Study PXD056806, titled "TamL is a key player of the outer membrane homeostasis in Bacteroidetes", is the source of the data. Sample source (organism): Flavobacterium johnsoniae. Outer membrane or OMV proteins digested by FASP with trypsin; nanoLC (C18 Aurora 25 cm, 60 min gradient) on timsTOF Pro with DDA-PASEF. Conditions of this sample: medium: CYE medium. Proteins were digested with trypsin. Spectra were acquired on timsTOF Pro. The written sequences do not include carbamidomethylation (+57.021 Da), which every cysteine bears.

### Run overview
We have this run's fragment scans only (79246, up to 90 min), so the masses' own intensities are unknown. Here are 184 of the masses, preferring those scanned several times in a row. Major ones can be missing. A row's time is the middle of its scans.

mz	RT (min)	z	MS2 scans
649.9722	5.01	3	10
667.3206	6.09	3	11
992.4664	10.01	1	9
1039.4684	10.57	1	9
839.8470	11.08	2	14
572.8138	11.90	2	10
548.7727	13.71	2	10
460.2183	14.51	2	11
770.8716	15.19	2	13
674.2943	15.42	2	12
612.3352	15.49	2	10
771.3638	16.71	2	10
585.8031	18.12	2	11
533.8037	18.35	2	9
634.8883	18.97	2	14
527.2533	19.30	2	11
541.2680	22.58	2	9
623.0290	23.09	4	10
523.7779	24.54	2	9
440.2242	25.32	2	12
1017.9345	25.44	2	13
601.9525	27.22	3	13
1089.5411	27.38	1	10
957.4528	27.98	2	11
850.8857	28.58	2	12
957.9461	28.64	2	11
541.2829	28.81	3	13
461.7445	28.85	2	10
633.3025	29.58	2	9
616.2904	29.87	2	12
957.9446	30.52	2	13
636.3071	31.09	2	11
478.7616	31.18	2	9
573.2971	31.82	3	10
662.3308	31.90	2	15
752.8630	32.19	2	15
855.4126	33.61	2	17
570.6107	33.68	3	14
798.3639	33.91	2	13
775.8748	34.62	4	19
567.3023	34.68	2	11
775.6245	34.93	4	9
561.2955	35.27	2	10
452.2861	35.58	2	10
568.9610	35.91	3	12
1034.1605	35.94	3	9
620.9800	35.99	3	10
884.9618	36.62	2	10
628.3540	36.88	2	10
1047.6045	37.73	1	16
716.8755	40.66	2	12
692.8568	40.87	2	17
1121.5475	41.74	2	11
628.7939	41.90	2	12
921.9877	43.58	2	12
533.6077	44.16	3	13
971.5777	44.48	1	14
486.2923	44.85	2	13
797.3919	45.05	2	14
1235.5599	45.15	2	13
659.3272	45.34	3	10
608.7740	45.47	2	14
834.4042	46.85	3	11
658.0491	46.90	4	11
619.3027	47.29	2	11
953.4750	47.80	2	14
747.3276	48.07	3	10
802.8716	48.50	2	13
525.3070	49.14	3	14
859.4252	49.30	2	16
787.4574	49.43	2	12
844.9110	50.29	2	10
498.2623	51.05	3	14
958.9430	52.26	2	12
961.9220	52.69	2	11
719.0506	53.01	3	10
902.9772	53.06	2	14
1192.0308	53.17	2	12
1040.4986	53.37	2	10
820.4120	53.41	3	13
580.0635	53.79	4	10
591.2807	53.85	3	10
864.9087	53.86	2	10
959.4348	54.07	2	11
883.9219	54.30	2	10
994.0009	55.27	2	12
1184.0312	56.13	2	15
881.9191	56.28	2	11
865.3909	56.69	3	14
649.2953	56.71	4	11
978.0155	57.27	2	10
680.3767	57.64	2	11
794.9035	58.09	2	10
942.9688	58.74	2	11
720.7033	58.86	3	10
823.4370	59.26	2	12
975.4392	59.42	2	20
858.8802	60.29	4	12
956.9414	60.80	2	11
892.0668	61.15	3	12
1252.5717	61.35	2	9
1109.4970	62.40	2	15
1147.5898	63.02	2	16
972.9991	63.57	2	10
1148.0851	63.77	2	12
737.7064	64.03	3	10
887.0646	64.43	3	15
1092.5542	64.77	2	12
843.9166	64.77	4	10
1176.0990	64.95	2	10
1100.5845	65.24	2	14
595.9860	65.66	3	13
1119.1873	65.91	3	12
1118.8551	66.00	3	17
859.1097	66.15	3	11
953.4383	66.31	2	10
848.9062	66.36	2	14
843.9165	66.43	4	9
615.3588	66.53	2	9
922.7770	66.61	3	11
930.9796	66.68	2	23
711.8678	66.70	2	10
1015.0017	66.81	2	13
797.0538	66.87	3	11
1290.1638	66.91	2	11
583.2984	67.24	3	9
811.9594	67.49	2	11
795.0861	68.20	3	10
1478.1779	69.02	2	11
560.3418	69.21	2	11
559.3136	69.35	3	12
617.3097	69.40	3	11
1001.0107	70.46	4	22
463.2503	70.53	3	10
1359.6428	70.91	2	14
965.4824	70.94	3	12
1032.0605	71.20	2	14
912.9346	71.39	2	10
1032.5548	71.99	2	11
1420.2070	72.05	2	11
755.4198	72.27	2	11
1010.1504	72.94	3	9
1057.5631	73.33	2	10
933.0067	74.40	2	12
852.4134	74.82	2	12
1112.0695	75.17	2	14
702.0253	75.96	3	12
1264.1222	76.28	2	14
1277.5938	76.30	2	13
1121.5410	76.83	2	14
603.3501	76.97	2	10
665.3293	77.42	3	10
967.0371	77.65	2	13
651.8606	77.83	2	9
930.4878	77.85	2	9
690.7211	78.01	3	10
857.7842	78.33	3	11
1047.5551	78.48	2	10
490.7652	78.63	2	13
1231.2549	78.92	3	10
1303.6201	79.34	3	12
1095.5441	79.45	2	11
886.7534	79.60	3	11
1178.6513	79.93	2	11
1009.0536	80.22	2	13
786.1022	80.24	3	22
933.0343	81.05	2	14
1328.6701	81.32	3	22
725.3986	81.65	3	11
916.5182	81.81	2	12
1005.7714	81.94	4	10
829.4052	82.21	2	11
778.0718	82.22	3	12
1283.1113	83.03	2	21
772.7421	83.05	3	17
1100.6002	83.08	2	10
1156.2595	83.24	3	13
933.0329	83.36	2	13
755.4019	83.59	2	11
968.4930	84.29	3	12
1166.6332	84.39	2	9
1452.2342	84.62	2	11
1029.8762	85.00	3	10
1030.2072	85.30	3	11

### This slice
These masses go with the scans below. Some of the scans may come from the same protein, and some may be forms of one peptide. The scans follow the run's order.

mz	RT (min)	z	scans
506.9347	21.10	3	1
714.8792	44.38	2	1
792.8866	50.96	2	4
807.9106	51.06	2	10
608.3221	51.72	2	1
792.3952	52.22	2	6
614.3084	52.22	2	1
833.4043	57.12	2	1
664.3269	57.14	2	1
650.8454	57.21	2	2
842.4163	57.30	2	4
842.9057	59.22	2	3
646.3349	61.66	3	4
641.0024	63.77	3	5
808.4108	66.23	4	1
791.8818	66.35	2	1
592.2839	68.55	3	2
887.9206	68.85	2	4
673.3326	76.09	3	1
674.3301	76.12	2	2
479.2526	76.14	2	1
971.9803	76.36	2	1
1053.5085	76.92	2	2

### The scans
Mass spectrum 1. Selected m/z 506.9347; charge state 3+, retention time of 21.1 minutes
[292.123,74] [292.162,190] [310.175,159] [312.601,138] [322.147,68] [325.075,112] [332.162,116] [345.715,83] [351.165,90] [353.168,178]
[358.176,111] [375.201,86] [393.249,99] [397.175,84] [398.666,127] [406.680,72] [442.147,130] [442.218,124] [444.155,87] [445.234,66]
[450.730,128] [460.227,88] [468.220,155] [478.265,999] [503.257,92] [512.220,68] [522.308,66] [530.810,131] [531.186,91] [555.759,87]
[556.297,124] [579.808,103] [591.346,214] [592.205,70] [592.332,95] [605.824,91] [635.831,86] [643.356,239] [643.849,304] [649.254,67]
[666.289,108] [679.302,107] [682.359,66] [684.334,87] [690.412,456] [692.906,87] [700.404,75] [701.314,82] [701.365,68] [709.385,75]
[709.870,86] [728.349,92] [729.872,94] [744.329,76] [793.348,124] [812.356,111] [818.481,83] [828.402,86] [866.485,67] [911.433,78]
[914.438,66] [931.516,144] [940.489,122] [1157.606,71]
Peak labels: 478.265 y4+; 690.412 y6+; 643.849 y11-NH3++; 643.356 y11-H2O++; 591.346 y5+; 310.175 y2+; 530.810 y9++; 332.162 internal PAY; 812.356 b7-NH3+; 579.808 y10-NH3++; 351.165 b6++; 345.715 y6++; 818.481 y7+; 701.314 b6+; 911.433 b8-NH3+; 709.385 y12++; 406.680 b7-NH3++; 522.308 y9-NH3++
Candidate: TNQDNKQVLPAYK
Conf.: 0.99
From: Outer membrane receptor proteins, mostly Fe transport (SAMN05444388_101690, A0A1M5H4G5)

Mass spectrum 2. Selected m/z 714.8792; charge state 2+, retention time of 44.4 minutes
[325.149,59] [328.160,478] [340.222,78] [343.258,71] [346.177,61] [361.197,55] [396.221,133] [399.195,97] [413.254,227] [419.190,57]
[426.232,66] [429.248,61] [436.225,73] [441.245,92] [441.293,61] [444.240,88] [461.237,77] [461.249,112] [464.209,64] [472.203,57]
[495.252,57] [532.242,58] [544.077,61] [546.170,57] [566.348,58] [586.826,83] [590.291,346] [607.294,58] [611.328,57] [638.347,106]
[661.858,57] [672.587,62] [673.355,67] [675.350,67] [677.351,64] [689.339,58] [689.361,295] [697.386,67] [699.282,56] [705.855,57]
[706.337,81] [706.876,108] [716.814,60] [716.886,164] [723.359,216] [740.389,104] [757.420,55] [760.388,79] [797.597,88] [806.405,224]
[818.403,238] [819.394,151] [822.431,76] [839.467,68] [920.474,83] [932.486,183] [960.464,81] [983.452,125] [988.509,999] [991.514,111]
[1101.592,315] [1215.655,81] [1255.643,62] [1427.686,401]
Peak labels: 988.509 y9+; 328.160 b3+; 590.291 y5+; 1101.592 y10+; 689.361 y6+; 818.403 y7+; 413.254 a4+; 723.359 b7-NH3+; 461.249 y4+; 740.389 b7+; 441.245 b4+; 1215.655 y11+; 822.431 b8-NH3+; 839.467 b8+
Candidate: VNNIGLEVETNAR
Conf.: 0.99
From: Outer membrane receptor proteins, mostly Fe transport (SAMN05444388_101690, A0A1M5H4G5)

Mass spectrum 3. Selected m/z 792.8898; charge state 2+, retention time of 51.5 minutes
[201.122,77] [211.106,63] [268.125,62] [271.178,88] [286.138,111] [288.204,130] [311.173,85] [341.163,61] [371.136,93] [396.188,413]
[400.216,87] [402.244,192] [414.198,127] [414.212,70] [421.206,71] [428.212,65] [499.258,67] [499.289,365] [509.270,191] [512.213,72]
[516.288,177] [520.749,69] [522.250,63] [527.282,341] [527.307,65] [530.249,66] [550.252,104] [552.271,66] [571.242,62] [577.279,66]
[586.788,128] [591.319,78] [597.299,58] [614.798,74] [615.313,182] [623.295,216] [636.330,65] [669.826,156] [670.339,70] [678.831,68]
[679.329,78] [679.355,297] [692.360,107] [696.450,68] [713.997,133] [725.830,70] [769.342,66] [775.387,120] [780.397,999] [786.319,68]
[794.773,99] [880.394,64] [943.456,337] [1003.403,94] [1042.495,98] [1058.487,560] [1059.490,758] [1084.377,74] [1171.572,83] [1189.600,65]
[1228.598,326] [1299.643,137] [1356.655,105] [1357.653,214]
Peak labels: 780.397 y6+; 1058.487 y8+; 396.188 b5-H2O+; 499.289 a6+; 527.282 b6+; 943.456 y7+; 1228.598 y10+; 679.355 y5+; 402.244 y3+; 509.270 b6-H2O+; 516.288 y4+; 669.826 y12-H2O++; 1299.643 y11+; 288.204 y2+; 414.198 b5+; 286.138 b3+; 1356.655 y12+; 271.178 y2-NH3+; 1171.572 y9+; 679.329 y12++ M+1; 201.122 a2+; 614.798 y10++; 520.749 y8-H2O++; 678.831 y12++; 499.258 y4-NH3+; 577.279 y9-H2O++; 211.106 b2-H2O+; 268.125 b3-H2O+
Candidate: EVGAGLN(deam)YTYNNLR
Conf.: 0.99
From: Outer membrane receptor proteins, mostly Fe transport (SAMN05444388_101690, A0A1M5H4G5)

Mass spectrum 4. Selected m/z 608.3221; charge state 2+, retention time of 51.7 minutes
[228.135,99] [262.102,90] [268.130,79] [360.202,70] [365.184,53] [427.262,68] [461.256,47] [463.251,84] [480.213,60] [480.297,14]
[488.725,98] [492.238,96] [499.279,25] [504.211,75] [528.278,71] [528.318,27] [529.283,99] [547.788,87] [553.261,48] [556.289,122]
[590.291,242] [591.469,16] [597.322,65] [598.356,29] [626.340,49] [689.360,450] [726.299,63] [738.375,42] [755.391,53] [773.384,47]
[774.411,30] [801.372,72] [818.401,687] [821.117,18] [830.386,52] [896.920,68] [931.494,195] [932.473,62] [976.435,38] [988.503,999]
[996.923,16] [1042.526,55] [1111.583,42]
Against scan 2, the neutral mass is about 213.11 Da lighter. The peaks in common include scan 2's y5+, y6+, y7+ and y9+. Shifted by that mass: that scan's b4+ to 228.135 (b2+ here), b8+ to 626.340 (b6+ here).
Peak labels: 988.503 y9+; 818.401 y7+; 689.360 y6+; 590.291 y5+; 931.494 y8+; 228.135 b2+; 268.130 b3-NH3+; 801.372 y7-NH3+; 360.202 y3+; 755.391 b7+; 626.340 b6+; 738.375 b7-NH3+; 598.356 a6+
Candidate: NIGLEVETNAR
Conf.: 0.99
From: Outer membrane receptor proteins, mostly Fe transport (SAMN05444388_101690, A0A1M5H4G5)

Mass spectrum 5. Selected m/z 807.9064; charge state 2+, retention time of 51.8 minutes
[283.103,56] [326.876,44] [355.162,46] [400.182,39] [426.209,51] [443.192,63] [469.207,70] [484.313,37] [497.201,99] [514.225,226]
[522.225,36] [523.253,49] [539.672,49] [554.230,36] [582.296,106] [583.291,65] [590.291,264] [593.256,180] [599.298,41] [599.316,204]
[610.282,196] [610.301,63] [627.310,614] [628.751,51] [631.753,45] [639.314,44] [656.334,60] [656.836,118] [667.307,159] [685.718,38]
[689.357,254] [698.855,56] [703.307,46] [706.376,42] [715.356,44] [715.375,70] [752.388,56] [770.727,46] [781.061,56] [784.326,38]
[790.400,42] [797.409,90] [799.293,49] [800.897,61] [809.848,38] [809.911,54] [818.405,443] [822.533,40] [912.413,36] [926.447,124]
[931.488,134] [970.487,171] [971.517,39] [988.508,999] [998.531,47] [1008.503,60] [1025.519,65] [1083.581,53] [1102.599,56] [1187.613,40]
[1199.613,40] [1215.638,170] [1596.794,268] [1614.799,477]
Compared with scan 2, the neutral mass is about 186.05 Da heavier. The peaks in common include scan 2's y5+, y6+, y7+, y9+ and y11+. Shifted by that mass: that scan's b3+ to 514.225 (b5+ here), b4+ to 627.310 (b6+ here), b7+ to 926.447 (b9+ here), b8+ to 1025.519 (b10+ here).
Peak labels: 988.508 y9+; 627.310 b6+; 1614.799 p+; 818.405 y7+; 590.291 y5+; 689.357 y6+; 514.225 b5+; 599.316 y11-H2O++; 610.282 b6-NH3+; 970.487 y9-H2O+; 1215.638 y11+; 667.307 b7-NH3+; 931.488 y8+; 926.447 b9+; 656.836 y12-NH3++; 497.201 b5-NH3+; 797.409 b8+; 1025.519 b10+; 443.192 internal DVNN; 656.334 y12-H2O++; 1008.503 b10-NH3+; 1083.581 y10-H2O+; 706.376 y13-NH3++; 400.182 b4+
Candidate: ADVNNIGLEVETNAR
Conf.: 0.99
From: Outer membrane receptor proteins, mostly Fe transport (SAMN05444388_101690, A0A1M5H4G5)

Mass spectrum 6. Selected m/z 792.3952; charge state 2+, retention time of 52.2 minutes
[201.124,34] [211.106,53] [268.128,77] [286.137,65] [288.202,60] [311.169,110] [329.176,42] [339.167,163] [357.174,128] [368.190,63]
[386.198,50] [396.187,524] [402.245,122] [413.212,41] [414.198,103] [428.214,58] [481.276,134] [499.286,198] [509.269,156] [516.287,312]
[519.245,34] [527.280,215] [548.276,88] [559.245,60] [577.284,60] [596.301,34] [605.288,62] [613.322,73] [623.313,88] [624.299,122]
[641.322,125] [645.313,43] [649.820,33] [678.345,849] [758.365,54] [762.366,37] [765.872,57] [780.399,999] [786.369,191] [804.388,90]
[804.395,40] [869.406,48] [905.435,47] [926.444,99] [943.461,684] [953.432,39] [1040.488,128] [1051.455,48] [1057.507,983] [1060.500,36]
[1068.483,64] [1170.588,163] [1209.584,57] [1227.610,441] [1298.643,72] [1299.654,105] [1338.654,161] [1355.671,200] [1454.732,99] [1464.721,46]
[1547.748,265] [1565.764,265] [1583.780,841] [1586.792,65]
Against scan 3, this peptide measures about 0.99 Da lighter. Recurring here: that scan's b3+, b5+, b6+, y2+, y3+, y4+, y6+ and y7+. Shifted by that mass: scan 3's y8+ to 1057.507, y9+ to 1170.588, y10+ to 1227.610, y11+ to 1298.643, y12+ to 1355.671.
Peak labels: 780.399 y6+; 1057.507 y8+; 678.345 y12++; 1583.780 p+; 943.461 y7+; 396.187 b5-H2O+; 1227.610 y10+; 516.287 y4+; 527.280 b6+; 1355.671 y12+; 499.286 a6+; 786.369 b8-H2O+; 1170.588 y9+; 339.167 b4-H2O+; 1338.654 y12-NH3+; 509.269 b6-H2O+; 1040.488 y8-NH3+; 357.174 b4+; 641.322 b7+; 402.245 y3+; 624.299 b7-NH3+; 1299.654 y11+ M+1; 414.198 b5+; 926.444 y7-NH3+; 1454.732 y13+; 804.388 b8+; 623.313 b7-H2O+; 268.128 b3-H2O+; 1298.643 y11+; 286.137 b3+; 1068.483 b10+; 288.202 y2+; 577.284 y9-NH3++; 1209.584 y10-H2O+; 211.106 b2-H2O+; 1051.455 b10-NH3+; 905.435 b9+; 201.124 a2+; 649.820 y11++
Candidate: EVGAGLNYTYNNLR
Conf.: 0.99
From: Outer membrane receptor proteins, mostly Fe transport (SAMN05444388_101690, A0A1M5H4G5)

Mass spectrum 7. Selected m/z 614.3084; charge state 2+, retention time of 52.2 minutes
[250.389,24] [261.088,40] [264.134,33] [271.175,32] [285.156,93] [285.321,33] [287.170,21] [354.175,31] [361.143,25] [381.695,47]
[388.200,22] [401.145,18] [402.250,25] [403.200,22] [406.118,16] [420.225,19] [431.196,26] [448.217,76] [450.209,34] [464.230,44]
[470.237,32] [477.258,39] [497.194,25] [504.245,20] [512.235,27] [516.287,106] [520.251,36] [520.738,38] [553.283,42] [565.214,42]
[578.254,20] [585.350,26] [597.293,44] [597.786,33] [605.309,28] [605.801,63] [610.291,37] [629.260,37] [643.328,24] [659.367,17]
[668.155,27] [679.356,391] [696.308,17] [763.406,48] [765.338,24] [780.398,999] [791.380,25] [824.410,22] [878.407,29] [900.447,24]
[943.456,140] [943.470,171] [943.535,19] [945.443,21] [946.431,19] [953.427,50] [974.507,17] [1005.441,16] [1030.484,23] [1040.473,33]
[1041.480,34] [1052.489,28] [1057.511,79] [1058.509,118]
Compared with scan 6, the neutral mass is about 356.17 Da lighter. Recurring here: scan 6's y3+, y4+, y6+, y7+ and y8+. Shifted by that mass: that scan's b7+ to 285.156 (b3+ here), b8+ to 448.217 (b4+ here).
Peak labels: 780.398 y6+; 679.356 y5+; 943.470 y7+; 516.287 y4+; 285.156 b3+; 1057.511 y8+; 448.217 b4+; 605.801 p-NH3++; 381.695 y6-H2O++; 520.738 y8-NH3++; 520.251 y8-H2O++; 1041.480 y8-NH3+ M+1; 1040.473 y8-NH3+; 271.175 y2-NH3+; 605.309 p-H2O++; 431.196 b4-NH3+; 402.250 y3+; 420.225 a4+
Candidate: GLNYTYNNLR
Conf.: 0.99
From: Outer membrane receptor proteins, mostly Fe transport (SAMN05444388_101690, A0A1M5H4G5)

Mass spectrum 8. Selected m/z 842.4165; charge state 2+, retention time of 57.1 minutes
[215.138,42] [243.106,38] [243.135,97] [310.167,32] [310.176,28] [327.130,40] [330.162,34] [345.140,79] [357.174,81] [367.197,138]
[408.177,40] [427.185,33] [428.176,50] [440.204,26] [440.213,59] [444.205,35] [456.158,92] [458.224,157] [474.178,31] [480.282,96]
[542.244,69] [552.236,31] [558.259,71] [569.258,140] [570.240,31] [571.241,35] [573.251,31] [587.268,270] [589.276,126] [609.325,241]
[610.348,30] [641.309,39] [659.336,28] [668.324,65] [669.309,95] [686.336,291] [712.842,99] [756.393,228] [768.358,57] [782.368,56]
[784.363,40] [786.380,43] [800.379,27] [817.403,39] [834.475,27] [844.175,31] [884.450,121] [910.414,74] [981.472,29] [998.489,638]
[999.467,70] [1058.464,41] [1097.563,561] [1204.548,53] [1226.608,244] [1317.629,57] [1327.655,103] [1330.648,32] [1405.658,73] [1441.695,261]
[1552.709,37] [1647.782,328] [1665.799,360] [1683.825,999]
Peak labels: 1683.825 p+; 998.489 y8+; 1097.563 y9+; 686.336 b6+; 587.268 b5+; 1441.695 y12+; 1226.608 y10+; 609.325 y5+; 756.393 y6+; 458.224 b4+; 569.258 b5-H2O+; 367.197 y3+; 884.450 y7+; 1327.655 y11+; 712.842 y12-NH3++; 243.135 b2+; 480.282 y4+; 669.309 b6-NH3+; 357.174 b3+; 345.140 internal ENT; 668.324 b6-H2O+; 440.213 b4-H2O+; 1317.629 b11+; 782.368 b7-H2O+; 1204.548 b10+; 215.138 a2+; 327.130 internal ENT-H2O; 243.106 internal NQ; 444.205 internal NTEV; 570.240 b5-NH3+; 981.472 y8-NH3+; 310.176 y2+; 800.379 b7+
Candidate: LENTEVNQFELGYK
Conf.: 0.99
From: Outer membrane receptor proteins, mostly Fe transport (SAMN05444388_101690, A0A1M5H4G5)

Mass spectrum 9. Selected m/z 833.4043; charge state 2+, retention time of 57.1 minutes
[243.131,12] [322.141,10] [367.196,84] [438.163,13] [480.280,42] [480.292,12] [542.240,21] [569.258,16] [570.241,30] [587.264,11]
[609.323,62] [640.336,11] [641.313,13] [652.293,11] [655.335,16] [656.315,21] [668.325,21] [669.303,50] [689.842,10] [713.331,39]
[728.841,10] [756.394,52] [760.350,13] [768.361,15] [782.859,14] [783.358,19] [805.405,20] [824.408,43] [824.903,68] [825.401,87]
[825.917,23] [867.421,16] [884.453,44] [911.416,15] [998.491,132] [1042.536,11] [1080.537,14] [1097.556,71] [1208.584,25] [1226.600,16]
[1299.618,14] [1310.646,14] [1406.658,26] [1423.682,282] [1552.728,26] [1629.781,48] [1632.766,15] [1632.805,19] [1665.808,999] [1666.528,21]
Compared with scan 8, the neutral mass is about 18.02 Da lighter. Recurring here: scan 8's y3+, y4+, y5+, y6+, y7+, y8+, y9+ and y10+. Shifted by that mass: that scan's b6+ to 668.325, b11+ to 1299.618, y12+ to 1423.682.
Peak labels: 1665.808 p+; 1423.682 y12+; 998.491 y8+; 825.401 p-NH3++ M+1; 367.196 y3+; 1097.556 y9+; 824.903 p-NH3++; 609.323 y5+; 756.394 y6+; 884.453 y7+; 824.408 p-H2O++; 480.280 y4+; 1552.728 y13+; 1406.658 y12-NH3+; 1208.584 y10-H2O+; 668.325 b6+; 1226.600 y10+; 569.258 b5+; 655.335 y11++; 867.421 y7-NH3+; 768.361 y13-NH3++; 1080.537 y9-NH3+; 1299.618 b11+; 243.131 b2+
Candidate: LENT(-h2o)EVNQFELGYK
Conf.: 0.85
Also possible: LENTE(-h2o)VNQFELGYK (prob. 0.05)
From: Outer membrane receptor proteins, mostly Fe transport (SAMN05444388_101690, A0A1M5H4G5)

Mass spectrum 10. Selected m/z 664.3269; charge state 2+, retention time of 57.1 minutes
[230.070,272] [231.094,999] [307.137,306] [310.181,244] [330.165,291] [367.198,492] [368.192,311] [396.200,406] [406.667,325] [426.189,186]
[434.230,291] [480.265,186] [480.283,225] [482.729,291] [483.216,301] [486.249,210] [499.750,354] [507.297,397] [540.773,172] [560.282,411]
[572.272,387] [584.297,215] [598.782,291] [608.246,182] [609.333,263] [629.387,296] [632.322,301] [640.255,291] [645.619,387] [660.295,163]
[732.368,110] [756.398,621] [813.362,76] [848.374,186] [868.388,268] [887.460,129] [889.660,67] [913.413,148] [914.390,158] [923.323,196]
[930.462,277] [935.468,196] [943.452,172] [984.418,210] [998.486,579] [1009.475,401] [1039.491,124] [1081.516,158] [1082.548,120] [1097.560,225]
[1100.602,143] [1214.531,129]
Against scan 8, the neutral mass is about 356.18 Da lighter. The peaks in common include scan 8's y2+, y3+, y4+, y5+, y6+, y8+ and y9+. Shifted by that mass: that scan's b5+ to 231.094 (b2+ here), b6+ to 330.165 (b3+ here), b10+ to 848.374 (b7+ here).
Peak labels: 231.094 b2+; 756.398 y6+; 998.486 y8+; 367.198 y3+; 572.272 b5+; 499.750 y8++; 330.165 b3+; 609.333 y5+; 310.181 y2+; 480.283 y4+; 1097.560 y9+; 848.374 b7+; 540.773 y9-NH3++; 943.452 b8-H2O+
Candidate: TEVNQFELGYK
Conf.: 0.99
From: Outer membrane receptor proteins, mostly Fe transport (SAMN05444388_101690, A0A1M5H4G5)

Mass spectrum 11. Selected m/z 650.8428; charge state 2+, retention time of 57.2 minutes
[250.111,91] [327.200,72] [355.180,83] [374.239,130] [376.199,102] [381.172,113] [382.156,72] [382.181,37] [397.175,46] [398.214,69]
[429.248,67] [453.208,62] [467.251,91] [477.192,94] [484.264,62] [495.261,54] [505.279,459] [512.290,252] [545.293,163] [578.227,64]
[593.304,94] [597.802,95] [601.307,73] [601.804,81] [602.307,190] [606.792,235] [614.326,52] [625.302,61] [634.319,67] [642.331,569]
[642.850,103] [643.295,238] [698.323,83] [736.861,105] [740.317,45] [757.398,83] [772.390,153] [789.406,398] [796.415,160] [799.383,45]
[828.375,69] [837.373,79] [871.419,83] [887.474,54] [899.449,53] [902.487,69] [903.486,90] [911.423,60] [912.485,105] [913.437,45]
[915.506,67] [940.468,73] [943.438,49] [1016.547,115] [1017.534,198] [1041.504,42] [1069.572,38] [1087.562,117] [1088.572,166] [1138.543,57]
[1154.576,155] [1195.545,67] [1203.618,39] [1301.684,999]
Peak labels: 642.331 y5+; 505.279 y4+; 789.406 y6+; 512.290 b5+; 796.415 b7+; 1154.576 b10+; 772.390 y6-NH3+; 374.239 y3+; 1087.562 y9+; 1016.547 y8+; 601.804 y10++ M+1; 601.307 y10++; 902.487 y7+; 625.302 y5-NH3+; 495.261 b5-NH3+; 1041.504 b9+
Candidate: VNANLFHMNLK
Conf.: 0.99
From: Outer membrane receptor proteins, mostly Fe transport (SAMN05444388_101690, A0A1M5H4G5)

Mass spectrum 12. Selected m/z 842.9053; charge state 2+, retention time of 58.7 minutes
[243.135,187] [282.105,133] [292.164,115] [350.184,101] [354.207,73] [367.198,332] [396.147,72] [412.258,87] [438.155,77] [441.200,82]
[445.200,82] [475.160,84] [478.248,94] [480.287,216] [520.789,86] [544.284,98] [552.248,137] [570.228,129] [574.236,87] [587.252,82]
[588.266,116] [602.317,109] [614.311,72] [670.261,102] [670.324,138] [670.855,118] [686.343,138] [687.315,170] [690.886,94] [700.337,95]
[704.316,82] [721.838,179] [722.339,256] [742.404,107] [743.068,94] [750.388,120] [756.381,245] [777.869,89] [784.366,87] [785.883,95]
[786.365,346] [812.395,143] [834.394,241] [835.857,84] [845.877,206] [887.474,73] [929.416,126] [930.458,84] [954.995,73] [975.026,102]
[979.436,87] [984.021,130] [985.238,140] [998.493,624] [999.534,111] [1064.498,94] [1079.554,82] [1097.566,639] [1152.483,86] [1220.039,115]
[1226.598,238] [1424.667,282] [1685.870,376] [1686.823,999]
Relative to scan 8, this peptide measures about 0.98 Da heavier. Shared peaks include that scan's b2+, y3+, y4+, y6+, y8+, y9+ and y10+. Moved by the same mass: that scan's b6+ to 687.315.
Peak labels: 1097.566 y9+; 998.493 y8+; 786.365 y13++; 367.198 y3+; 1424.667 y12-H2O+; 722.339 y12++ M+1; 756.381 y6+; 834.394 p-NH3++; 1226.598 y10+; 480.287 y4+; 243.135 b2+; 721.838 y12++; 687.315 b6+; 929.416 b8+; 292.164 y2-H2O+; 441.200 b4-H2O+; 1079.554 y9-H2O+
Candidate: LEN(deam)TEVNQFELGYK
Conf.: 0.98
From: Outer membrane receptor proteins, mostly Fe transport (SAMN05444388_101690, A0A1M5H4G5)

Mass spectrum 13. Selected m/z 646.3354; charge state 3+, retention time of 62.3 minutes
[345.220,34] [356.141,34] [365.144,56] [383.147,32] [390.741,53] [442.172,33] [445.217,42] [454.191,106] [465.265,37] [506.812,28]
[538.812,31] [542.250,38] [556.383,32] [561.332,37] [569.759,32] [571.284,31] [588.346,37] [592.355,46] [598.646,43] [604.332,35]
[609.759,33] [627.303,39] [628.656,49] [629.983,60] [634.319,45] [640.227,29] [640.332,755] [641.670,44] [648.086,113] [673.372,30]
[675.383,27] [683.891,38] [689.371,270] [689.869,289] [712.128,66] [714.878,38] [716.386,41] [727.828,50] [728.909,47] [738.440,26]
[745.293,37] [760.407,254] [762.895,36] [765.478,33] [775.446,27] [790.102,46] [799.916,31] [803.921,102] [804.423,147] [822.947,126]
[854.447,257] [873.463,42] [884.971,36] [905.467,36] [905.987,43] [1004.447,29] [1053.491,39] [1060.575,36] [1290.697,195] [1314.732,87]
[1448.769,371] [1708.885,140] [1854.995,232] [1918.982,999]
Peak labels: 640.332 p-H2O+++; 1448.769 y13+; 689.869 y12++ M+1; 689.371 y12++; 854.447 y16++; 760.407 y14++; 1290.697 y11+; 804.423 y15++ M+1; 803.921 y15++; 716.386 y13-NH3++; 542.250 b6-H2O+; 465.265 y8++; 588.346 y10++; 745.293 b8-NH3+; 345.220 y3+; 765.478 y7-NH3+; 538.812 y9++
Candidate: QTTSAASDVFM(ox)ARPILGR
Conf.: 0.99
From: Outer membrane receptor proteins, mostly Fe transport (SAMN05444388_101690, A0A1M5H4G5)

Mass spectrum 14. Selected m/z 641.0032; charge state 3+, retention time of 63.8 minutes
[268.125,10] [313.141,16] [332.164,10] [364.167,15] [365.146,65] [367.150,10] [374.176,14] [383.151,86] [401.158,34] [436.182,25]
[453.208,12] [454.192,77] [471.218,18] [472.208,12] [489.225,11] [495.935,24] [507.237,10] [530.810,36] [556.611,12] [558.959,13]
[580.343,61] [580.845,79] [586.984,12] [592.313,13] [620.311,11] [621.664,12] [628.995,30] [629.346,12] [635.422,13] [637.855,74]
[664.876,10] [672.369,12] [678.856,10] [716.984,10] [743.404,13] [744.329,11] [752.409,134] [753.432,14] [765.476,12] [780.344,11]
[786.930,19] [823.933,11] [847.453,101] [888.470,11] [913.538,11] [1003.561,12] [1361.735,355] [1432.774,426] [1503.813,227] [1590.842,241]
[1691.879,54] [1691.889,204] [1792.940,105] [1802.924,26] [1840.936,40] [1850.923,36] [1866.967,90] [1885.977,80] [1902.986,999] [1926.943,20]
Compared with scan 13, the neutral mass is about 16.00 Da lighter. Moved by the same mass, divided by the ion's charge: that scan's y9++ to 530.810, y10++ to 580.343, y13+ to 1432.774, y14++ to 752.409.
Peak labels: 1432.774 y13+; 1361.735 y12+; 1590.842 y15+; 1503.813 y14+; 1691.889 y16+; 752.409 y14++; 1792.940 y17+; 580.845 y10++ M+1; 637.855 y11++; 580.343 y10++; 530.810 y9++; 471.218 b5-H2O+; 743.404 y14-H2O++; 765.476 y7-NH3+; 629.346 y11-NH3++; 672.369 y12-H2O++; 472.208 b5-NH3+; 913.538 y8+; 489.225 b5+
Candidate: QTTSAASDVFMARPILGR
Conf.: 0.99
From: Outer membrane receptor proteins, mostly Fe transport (SAMN05444388_101690, A0A1M5H4G5)

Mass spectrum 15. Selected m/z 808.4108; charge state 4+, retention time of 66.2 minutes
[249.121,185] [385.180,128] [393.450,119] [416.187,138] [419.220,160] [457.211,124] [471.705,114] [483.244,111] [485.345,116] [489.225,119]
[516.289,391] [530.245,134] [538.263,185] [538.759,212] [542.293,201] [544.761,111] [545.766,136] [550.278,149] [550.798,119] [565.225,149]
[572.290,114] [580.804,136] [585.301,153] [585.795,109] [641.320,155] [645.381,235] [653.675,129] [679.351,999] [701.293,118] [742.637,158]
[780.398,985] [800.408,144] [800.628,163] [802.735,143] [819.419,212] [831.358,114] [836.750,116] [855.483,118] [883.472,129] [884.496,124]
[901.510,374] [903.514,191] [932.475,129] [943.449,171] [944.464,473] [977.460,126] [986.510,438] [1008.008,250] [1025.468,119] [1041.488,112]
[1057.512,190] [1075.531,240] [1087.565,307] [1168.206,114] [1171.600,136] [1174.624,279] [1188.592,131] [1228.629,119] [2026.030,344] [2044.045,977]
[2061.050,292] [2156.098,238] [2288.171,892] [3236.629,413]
Against scan 6, this peptide measures about 1646.84 Da heavier. Recurring here: that scan's y4+, y6+, y7+ and y8+. Shifted by that mass: that scan's b5+ to 2061.050 (b19+ here), b7+ to 2288.171 (b21+ here).
Peak labels: 679.351 y5+; 780.398 y6+; 2044.045 b19-NH3+; 2288.171 b21+; 516.289 y4+; 2026.030 y18-NH3+; 1087.565 b20++; 2061.050 b19+; 1075.531 b9+; 2156.098 y19+; 1057.512 y8+; 249.121 b2+; 538.263 b9++; 943.449 y7+; 641.320 y11-NH3++; 416.187 b7-NH3++; 1188.592 b10+; 831.358 b7-NH3+; 585.795 y9++
Candidate: FTNQDNKQVLPAYKEVGAGLNYTYNNLR
Conf.: 0.90
From: Outer membrane receptor proteins, mostly Fe transport (SAMN05444388_101690, A0A1M5H4G5)

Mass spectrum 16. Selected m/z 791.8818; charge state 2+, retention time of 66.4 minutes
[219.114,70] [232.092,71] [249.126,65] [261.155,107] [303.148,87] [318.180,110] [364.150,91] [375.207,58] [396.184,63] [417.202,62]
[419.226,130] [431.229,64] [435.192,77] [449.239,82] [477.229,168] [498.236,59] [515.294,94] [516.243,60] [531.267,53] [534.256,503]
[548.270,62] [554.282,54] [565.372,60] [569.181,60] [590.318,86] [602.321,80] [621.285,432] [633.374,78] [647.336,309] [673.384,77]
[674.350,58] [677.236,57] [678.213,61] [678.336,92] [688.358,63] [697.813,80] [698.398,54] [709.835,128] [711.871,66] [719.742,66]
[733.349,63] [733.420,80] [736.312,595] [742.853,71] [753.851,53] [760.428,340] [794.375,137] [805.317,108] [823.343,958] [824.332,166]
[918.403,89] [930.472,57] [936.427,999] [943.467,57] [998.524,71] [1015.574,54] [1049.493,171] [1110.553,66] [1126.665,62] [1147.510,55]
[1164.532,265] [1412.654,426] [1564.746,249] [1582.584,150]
Peak labels: 936.427 y9+; 823.343 y8+; 736.312 y7+; 534.256 b5+; 621.285 y6+; 1412.654 y13+; 760.428 b7+; 647.336 b6+; 1164.532 y11+; 1049.493 y10+; 477.229 y4+; 419.226 b4+; 318.180 b3+; 805.317 y8-H2O+; 261.155 y2+; 364.150 internal FTD; 918.403 y9-H2O+; 697.813 y13-H2O++; 232.092 internal GSS; 219.114 internal AF; 249.126 internal FT; 733.349 y14-H2O++; 516.243 b5-H2O+; 1147.510 y11-NH3+
Candidate: VAFTDILSDGSSENK
Conf.: 0.99
From: Outer membrane receptor proteins, mostly Fe transport (SAMN05444388_101690, A0A1M5H4G5)

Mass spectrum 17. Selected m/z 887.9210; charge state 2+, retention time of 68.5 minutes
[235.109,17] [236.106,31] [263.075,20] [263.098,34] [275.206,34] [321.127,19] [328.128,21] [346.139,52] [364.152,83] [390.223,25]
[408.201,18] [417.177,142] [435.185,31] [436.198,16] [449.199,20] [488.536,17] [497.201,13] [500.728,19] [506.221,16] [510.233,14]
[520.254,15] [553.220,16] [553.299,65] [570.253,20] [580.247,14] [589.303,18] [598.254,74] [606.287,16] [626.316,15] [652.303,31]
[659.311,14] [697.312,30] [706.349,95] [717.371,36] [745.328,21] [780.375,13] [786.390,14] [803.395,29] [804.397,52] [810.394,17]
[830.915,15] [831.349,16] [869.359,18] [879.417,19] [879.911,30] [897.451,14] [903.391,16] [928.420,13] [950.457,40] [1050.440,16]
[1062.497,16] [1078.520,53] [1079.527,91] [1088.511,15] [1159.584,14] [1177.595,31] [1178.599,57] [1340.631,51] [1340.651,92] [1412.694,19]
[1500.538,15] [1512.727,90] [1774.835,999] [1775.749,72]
Peak labels: 1774.835 p+; 417.177 b4-H2O+; 706.349 y11++; 1340.651 y10+; 1512.727 y12+; 364.152 b3+; 598.254 b5+; 553.299 y4+; 1078.520 y8+; 346.139 b3-H2O+; 950.457 y7+; 275.206 y2+; 263.098 b2+; 1177.595 y9+; 435.185 b4+; 697.312 b6+; 879.911 p-NH3++ M+1; 803.395 y6+; 570.253 a5+; 879.417 p-NH3++; 589.303 y9++; 235.109 a2+; 1159.584 y9-H2O+; 580.247 b5-H2O+
Candidate: DFTAYVQFSYYDKK
Conf.: 0.99
From: Outer membrane receptor proteins, mostly Fe transport (SAMN05444388_101690, A0A1M5H4G5)

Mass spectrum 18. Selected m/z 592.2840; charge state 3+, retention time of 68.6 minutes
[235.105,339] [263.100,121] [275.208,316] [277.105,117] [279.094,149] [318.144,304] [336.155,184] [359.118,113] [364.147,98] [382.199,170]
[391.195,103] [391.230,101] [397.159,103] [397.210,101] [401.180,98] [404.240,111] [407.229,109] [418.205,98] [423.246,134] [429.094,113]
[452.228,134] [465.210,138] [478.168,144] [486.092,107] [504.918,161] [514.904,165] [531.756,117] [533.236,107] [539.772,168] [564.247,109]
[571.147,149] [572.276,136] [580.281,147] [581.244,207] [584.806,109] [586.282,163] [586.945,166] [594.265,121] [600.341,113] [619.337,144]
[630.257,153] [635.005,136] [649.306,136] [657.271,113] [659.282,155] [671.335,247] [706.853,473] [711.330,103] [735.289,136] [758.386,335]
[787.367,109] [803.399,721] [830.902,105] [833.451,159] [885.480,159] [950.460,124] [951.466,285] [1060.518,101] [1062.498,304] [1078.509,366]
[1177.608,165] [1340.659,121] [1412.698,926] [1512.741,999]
Same neutral mass as scan 17, in a different charge state and at about the same time. Shared peaks include that scan's b3+, y2+, y6+, y7+, y8+, y9+, y10+ and y12+.
Peak labels: 1512.741 y12+; 803.399 y6+; 1078.509 y8+; 235.105 a2+; 275.208 y2+; 336.155 a3+; 539.772 y8++; 1177.608 y9+; 586.282 p-H2O+++; 504.918 y12+++; 580.281 y9-H2O++; 950.460 y7+; 263.100 b2+; 1340.659 y10+; 391.195 internal YVQ; 1060.518 y8-H2O+; 364.147 b3+
Candidate: DFTAYVQFSYYDKK
Conf.: 0.99
From: Outer membrane receptor proteins, mostly Fe transport (SAMN05444388_101690, A0A1M5H4G5)

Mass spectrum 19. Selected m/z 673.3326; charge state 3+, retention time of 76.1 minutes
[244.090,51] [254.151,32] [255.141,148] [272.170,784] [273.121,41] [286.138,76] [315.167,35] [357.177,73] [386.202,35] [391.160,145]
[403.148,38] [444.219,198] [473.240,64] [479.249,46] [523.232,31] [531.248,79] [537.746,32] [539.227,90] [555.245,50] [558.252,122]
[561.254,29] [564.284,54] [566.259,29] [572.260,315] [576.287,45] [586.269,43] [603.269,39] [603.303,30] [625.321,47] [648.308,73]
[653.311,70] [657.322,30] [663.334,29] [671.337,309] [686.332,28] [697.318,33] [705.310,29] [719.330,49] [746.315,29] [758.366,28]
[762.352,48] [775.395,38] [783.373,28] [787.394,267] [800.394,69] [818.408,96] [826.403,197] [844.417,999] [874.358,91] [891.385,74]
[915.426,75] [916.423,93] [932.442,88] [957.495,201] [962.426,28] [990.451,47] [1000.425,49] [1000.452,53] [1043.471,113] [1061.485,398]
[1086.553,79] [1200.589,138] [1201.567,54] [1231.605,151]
Peak labels: 844.417 y8+; 272.170 y2+; 1061.485 b10+; 671.337 b7+; 787.394 y7+; 957.495 y9+; 444.219 y4+; 826.403 y8-H2O+; 1231.605 b12+; 255.141 y2-NH3+; 391.160 internal FNE; 1200.589 y11+; 558.252 b6+; 1043.471 b10-H2O+; 818.408 b8+; 932.442 b9+; 1086.553 y10+; 286.138 b3+; 915.426 b9-NH3+; 357.177 b4+; 800.394 b8-H2O+; 244.090 internal NE; 555.245 y5-H2O+; 479.249 y9++; 273.121 internal ASN; 403.148 internal TEGD; 315.167 internal SNL; 386.202 internal ASNL
Candidate: AVDASNLFNEIGLTEGDPR
Conf.: 0.99
From: Outer membrane receptor proteins, mostly Fe transport (SAMN05444388_101690, A0A1M5H4G5)

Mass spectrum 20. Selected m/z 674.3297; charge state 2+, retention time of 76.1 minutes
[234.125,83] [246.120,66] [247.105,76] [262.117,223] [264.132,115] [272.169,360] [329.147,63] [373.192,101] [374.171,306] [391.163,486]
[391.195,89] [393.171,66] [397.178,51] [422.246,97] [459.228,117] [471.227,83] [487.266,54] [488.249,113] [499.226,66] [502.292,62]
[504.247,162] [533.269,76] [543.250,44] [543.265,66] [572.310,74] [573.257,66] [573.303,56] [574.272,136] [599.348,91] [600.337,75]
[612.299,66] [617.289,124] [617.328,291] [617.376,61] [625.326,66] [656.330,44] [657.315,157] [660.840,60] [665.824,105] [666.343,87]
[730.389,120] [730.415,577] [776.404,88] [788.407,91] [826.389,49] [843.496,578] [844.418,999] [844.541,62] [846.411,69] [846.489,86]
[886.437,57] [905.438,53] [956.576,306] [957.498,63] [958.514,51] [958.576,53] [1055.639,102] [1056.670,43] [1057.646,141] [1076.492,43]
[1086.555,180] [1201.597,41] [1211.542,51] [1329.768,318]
Relative to scan 19, this peptide measures about 670.33 Da lighter. The peaks in common include that scan's y2+, y8+, y9+ and y10+. Shifted by that mass: that scan's b9+ to 262.117 (b2+ here), b10+ to 391.163 (b3+ here).
Peak labels: 844.418 y8+; 391.163 b3+; 272.169 y2+; 262.117 b2+; 1086.555 y10+; 504.247 b4+; 657.315 b6-NH3+; 665.824 p-NH3++; 234.125 a2+; 573.257 y5+; 329.147 y6-NH3++; 957.498 y9+; 886.437 b8-H2O+; 826.389 y8-H2O+; 543.250 b5-H2O+; 656.330 b6-H2O+; 1076.492 b10+
Candidate: FNEIGLTEGDPR
Conf.: 0.70
From: Outer membrane receptor proteins, mostly Fe transport (SAMN05444388_101690, A0A1M5H4G5), if the peptide is right

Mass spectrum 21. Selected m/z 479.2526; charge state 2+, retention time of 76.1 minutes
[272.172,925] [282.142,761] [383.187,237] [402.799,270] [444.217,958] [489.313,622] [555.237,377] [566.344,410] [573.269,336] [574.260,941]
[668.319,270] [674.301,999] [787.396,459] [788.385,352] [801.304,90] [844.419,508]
Compared with scan 19, this peptide measures about 1060.49 Da lighter. The peaks in common include that scan's y2+, y4+, y7+ and y8+.
Peak labels: 674.301 y6+; 444.217 y4+; 272.172 y2+; 844.419 y8+; 787.396 y7+; 573.269 y5+; 668.319 b7-H2O+
Candidate: IGLTEGDPR
Conf.: 0.99
From: Outer membrane receptor proteins, mostly Fe transport (SAMN05444388_101690, A0A1M5H4G5)

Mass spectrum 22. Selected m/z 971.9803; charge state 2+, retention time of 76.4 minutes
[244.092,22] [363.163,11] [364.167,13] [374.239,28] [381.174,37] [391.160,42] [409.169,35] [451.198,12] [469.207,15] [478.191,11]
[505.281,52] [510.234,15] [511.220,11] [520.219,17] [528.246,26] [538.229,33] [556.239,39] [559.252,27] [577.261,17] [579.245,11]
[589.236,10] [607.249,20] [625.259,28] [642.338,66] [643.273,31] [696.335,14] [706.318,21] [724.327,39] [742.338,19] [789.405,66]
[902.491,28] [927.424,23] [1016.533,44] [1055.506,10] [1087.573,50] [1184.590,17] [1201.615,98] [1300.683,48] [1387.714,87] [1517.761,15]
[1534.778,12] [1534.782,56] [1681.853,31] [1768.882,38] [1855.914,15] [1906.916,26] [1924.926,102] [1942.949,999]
Against scan 11, this peptide measures about 642.28 Da heavier. Recurring here: scan 11's y3+, y4+, y5+, y6+, y7+, y8+ and y9+.
Peak labels: 1942.949 p+; 1201.615 y10+; 1387.714 y12+; 789.405 y6+; 642.338 y5+; 1534.782 y13+; 505.281 y4+; 1087.573 y9+; 1300.683 y11+; 1016.533 y8+; 391.160 b4-H2O+; 556.239 b5+; 724.327 b7-H2O+; 1768.882 y15+; 381.174 a4+; 409.169 b4+; 538.229 b5-H2O+; 1681.853 y14+; 643.273 b6+; 374.239 y3+; 625.259 b6-H2O+; 902.491 y7+; 528.246 a5+; 927.424 b9+; 244.092 b3-H2O+; 742.338 b7+; 1184.590 y10-NH3+; 469.207 internal SSFF; 1517.761 y13-NH3+; 1855.914 y16+
Candidate: SSSFFSVNANLFHMNLK
Conf.: 0.99
From: Outer membrane receptor proteins, mostly Fe transport (SAMN05444388_101690, A0A1M5H4G5)

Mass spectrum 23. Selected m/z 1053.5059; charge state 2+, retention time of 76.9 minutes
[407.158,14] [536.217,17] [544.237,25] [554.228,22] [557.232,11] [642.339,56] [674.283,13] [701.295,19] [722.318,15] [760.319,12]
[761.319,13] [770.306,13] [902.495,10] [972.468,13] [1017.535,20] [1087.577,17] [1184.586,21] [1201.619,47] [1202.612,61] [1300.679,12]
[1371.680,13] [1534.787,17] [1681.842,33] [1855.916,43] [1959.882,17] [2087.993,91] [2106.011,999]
Relative to scan 22, the neutral mass is about 163.05 Da heavier. The peaks in common include that scan's y5+, y7+, y9+, y10+, y11+, y13+, y14+ and y16+.
Peak labels: 2106.011 p+; 1202.612 y10+ M+1; 642.339 y5+; 1201.619 y10+; 1855.916 y16+; 1681.842 y14+; 554.228 b5-H2O+; 1184.586 y10-NH3+; 701.295 b6-H2O+; 1534.787 y13+; 1959.882 b17+; 1087.577 y9+; 407.158 b4-H2O+; 1300.679 y11+; 902.495 y7+
Candidate: YSSSFFSVNANLFHMNLK
Conf.: 0.99
From: Outer membrane receptor proteins, mostly Fe transport (SAMN05444388_101690, A0A1M5H4G5)

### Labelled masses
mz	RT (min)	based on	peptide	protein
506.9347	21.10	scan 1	TNQDNKQVLPAYK	Outer membrane receptor proteins, mostly Fe transport (A0A1M5H4G5)
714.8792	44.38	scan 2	VNNIGLEVETNAR	Outer membrane receptor proteins, mostly Fe transport (A0A1M5H4G5)
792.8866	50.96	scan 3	EVGAGLN(deam)YTYNNLR	Outer membrane receptor proteins, mostly Fe transport (A0A1M5H4G5)
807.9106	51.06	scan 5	ADVNNIGLEVETNAR	Outer membrane receptor proteins, mostly Fe transport (A0A1M5H4G5)
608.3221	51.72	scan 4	NIGLEVETNAR	Outer membrane receptor proteins, mostly Fe transport (A0A1M5H4G5)
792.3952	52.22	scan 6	EVGAGLNYTYNNLR	Outer membrane receptor proteins, mostly Fe transport (A0A1M5H4G5)
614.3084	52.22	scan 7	GLNYTYNNLR	Outer membrane receptor proteins, mostly Fe transport (A0A1M5H4G5)
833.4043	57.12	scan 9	LENT(-h2o)EVNQFELGYK (site uncertain)	Outer membrane receptor proteins, mostly Fe transport (A0A1M5H4G5)
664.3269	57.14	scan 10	TEVNQFELGYK	Outer membrane receptor proteins, mostly Fe transport (A0A1M5H4G5)
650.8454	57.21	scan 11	VNANLFHMNLK	Outer membrane receptor proteins, mostly Fe transport (A0A1M5H4G5)
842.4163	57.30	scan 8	LENTEVNQFELGYK	Outer membrane receptor proteins, mostly Fe transport (A0A1M5H4G5)
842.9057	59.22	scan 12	LEN(deam)TEVNQFELGYK	Outer membrane receptor proteins, mostly Fe transport (A0A1M5H4G5)
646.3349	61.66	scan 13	QTTSAASDVFM(ox)ARPILGR	Outer membrane receptor proteins, mostly Fe transport (A0A1M5H4G5)
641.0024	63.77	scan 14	QTTSAASDVFMARPILGR	Outer membrane receptor proteins, mostly Fe transport (A0A1M5H4G5)
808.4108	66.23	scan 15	FTNQDNKQVLPAYKEVGAGLNYTYNNLR	Outer membrane receptor proteins, mostly Fe transport (A0A1M5H4G5)
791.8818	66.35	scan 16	VAFTDILSDGSSENK	Outer membrane receptor proteins, mostly Fe transport (A0A1M5H4G5)
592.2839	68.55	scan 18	DFTAYVQFSYYDKK	Outer membrane receptor proteins, mostly Fe transport (A0A1M5H4G5)
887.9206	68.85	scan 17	DFTAYVQFSYYDKK	Outer membrane receptor proteins, mostly Fe transport (A0A1M5H4G5)
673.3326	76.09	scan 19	AVDASNLFNEIGLTEGDPR	Outer membrane receptor proteins, mostly Fe transport (A0A1M5H4G5)
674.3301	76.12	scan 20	FNEIGLTEGDPR (uncertain)	Outer membrane receptor proteins, mostly Fe transport (A0A1M5H4G5), if the peptide is right
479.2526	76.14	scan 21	IGLTEGDPR	Outer membrane receptor proteins, mostly Fe transport (A0A1M5H4G5)
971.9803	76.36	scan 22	SSSFFSVNANLFHMNLK	Outer membrane receptor proteins, mostly Fe transport (A0A1M5H4G5)
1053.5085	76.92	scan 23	YSSSFFSVNANLFHMNLK	Outer membrane receptor proteins, mostly Fe transport (A0A1M5H4G5)

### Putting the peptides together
- Scans 1, 2, 3, 4, 5, 6, 7, 8, 9, 10, 11, 12, 13, 14, 15, 16, 17, 18, 19, 21, 22 and 23: 17 peptides of Outer membrane receptor proteins, mostly Fe transport (SAMN05444388_101690, A0A1M5H4G5). These scans cover residues 671-702, 704-718, 720-734, 790-831 and 833-869 of its 879 residues. Scan 20 may belong here too.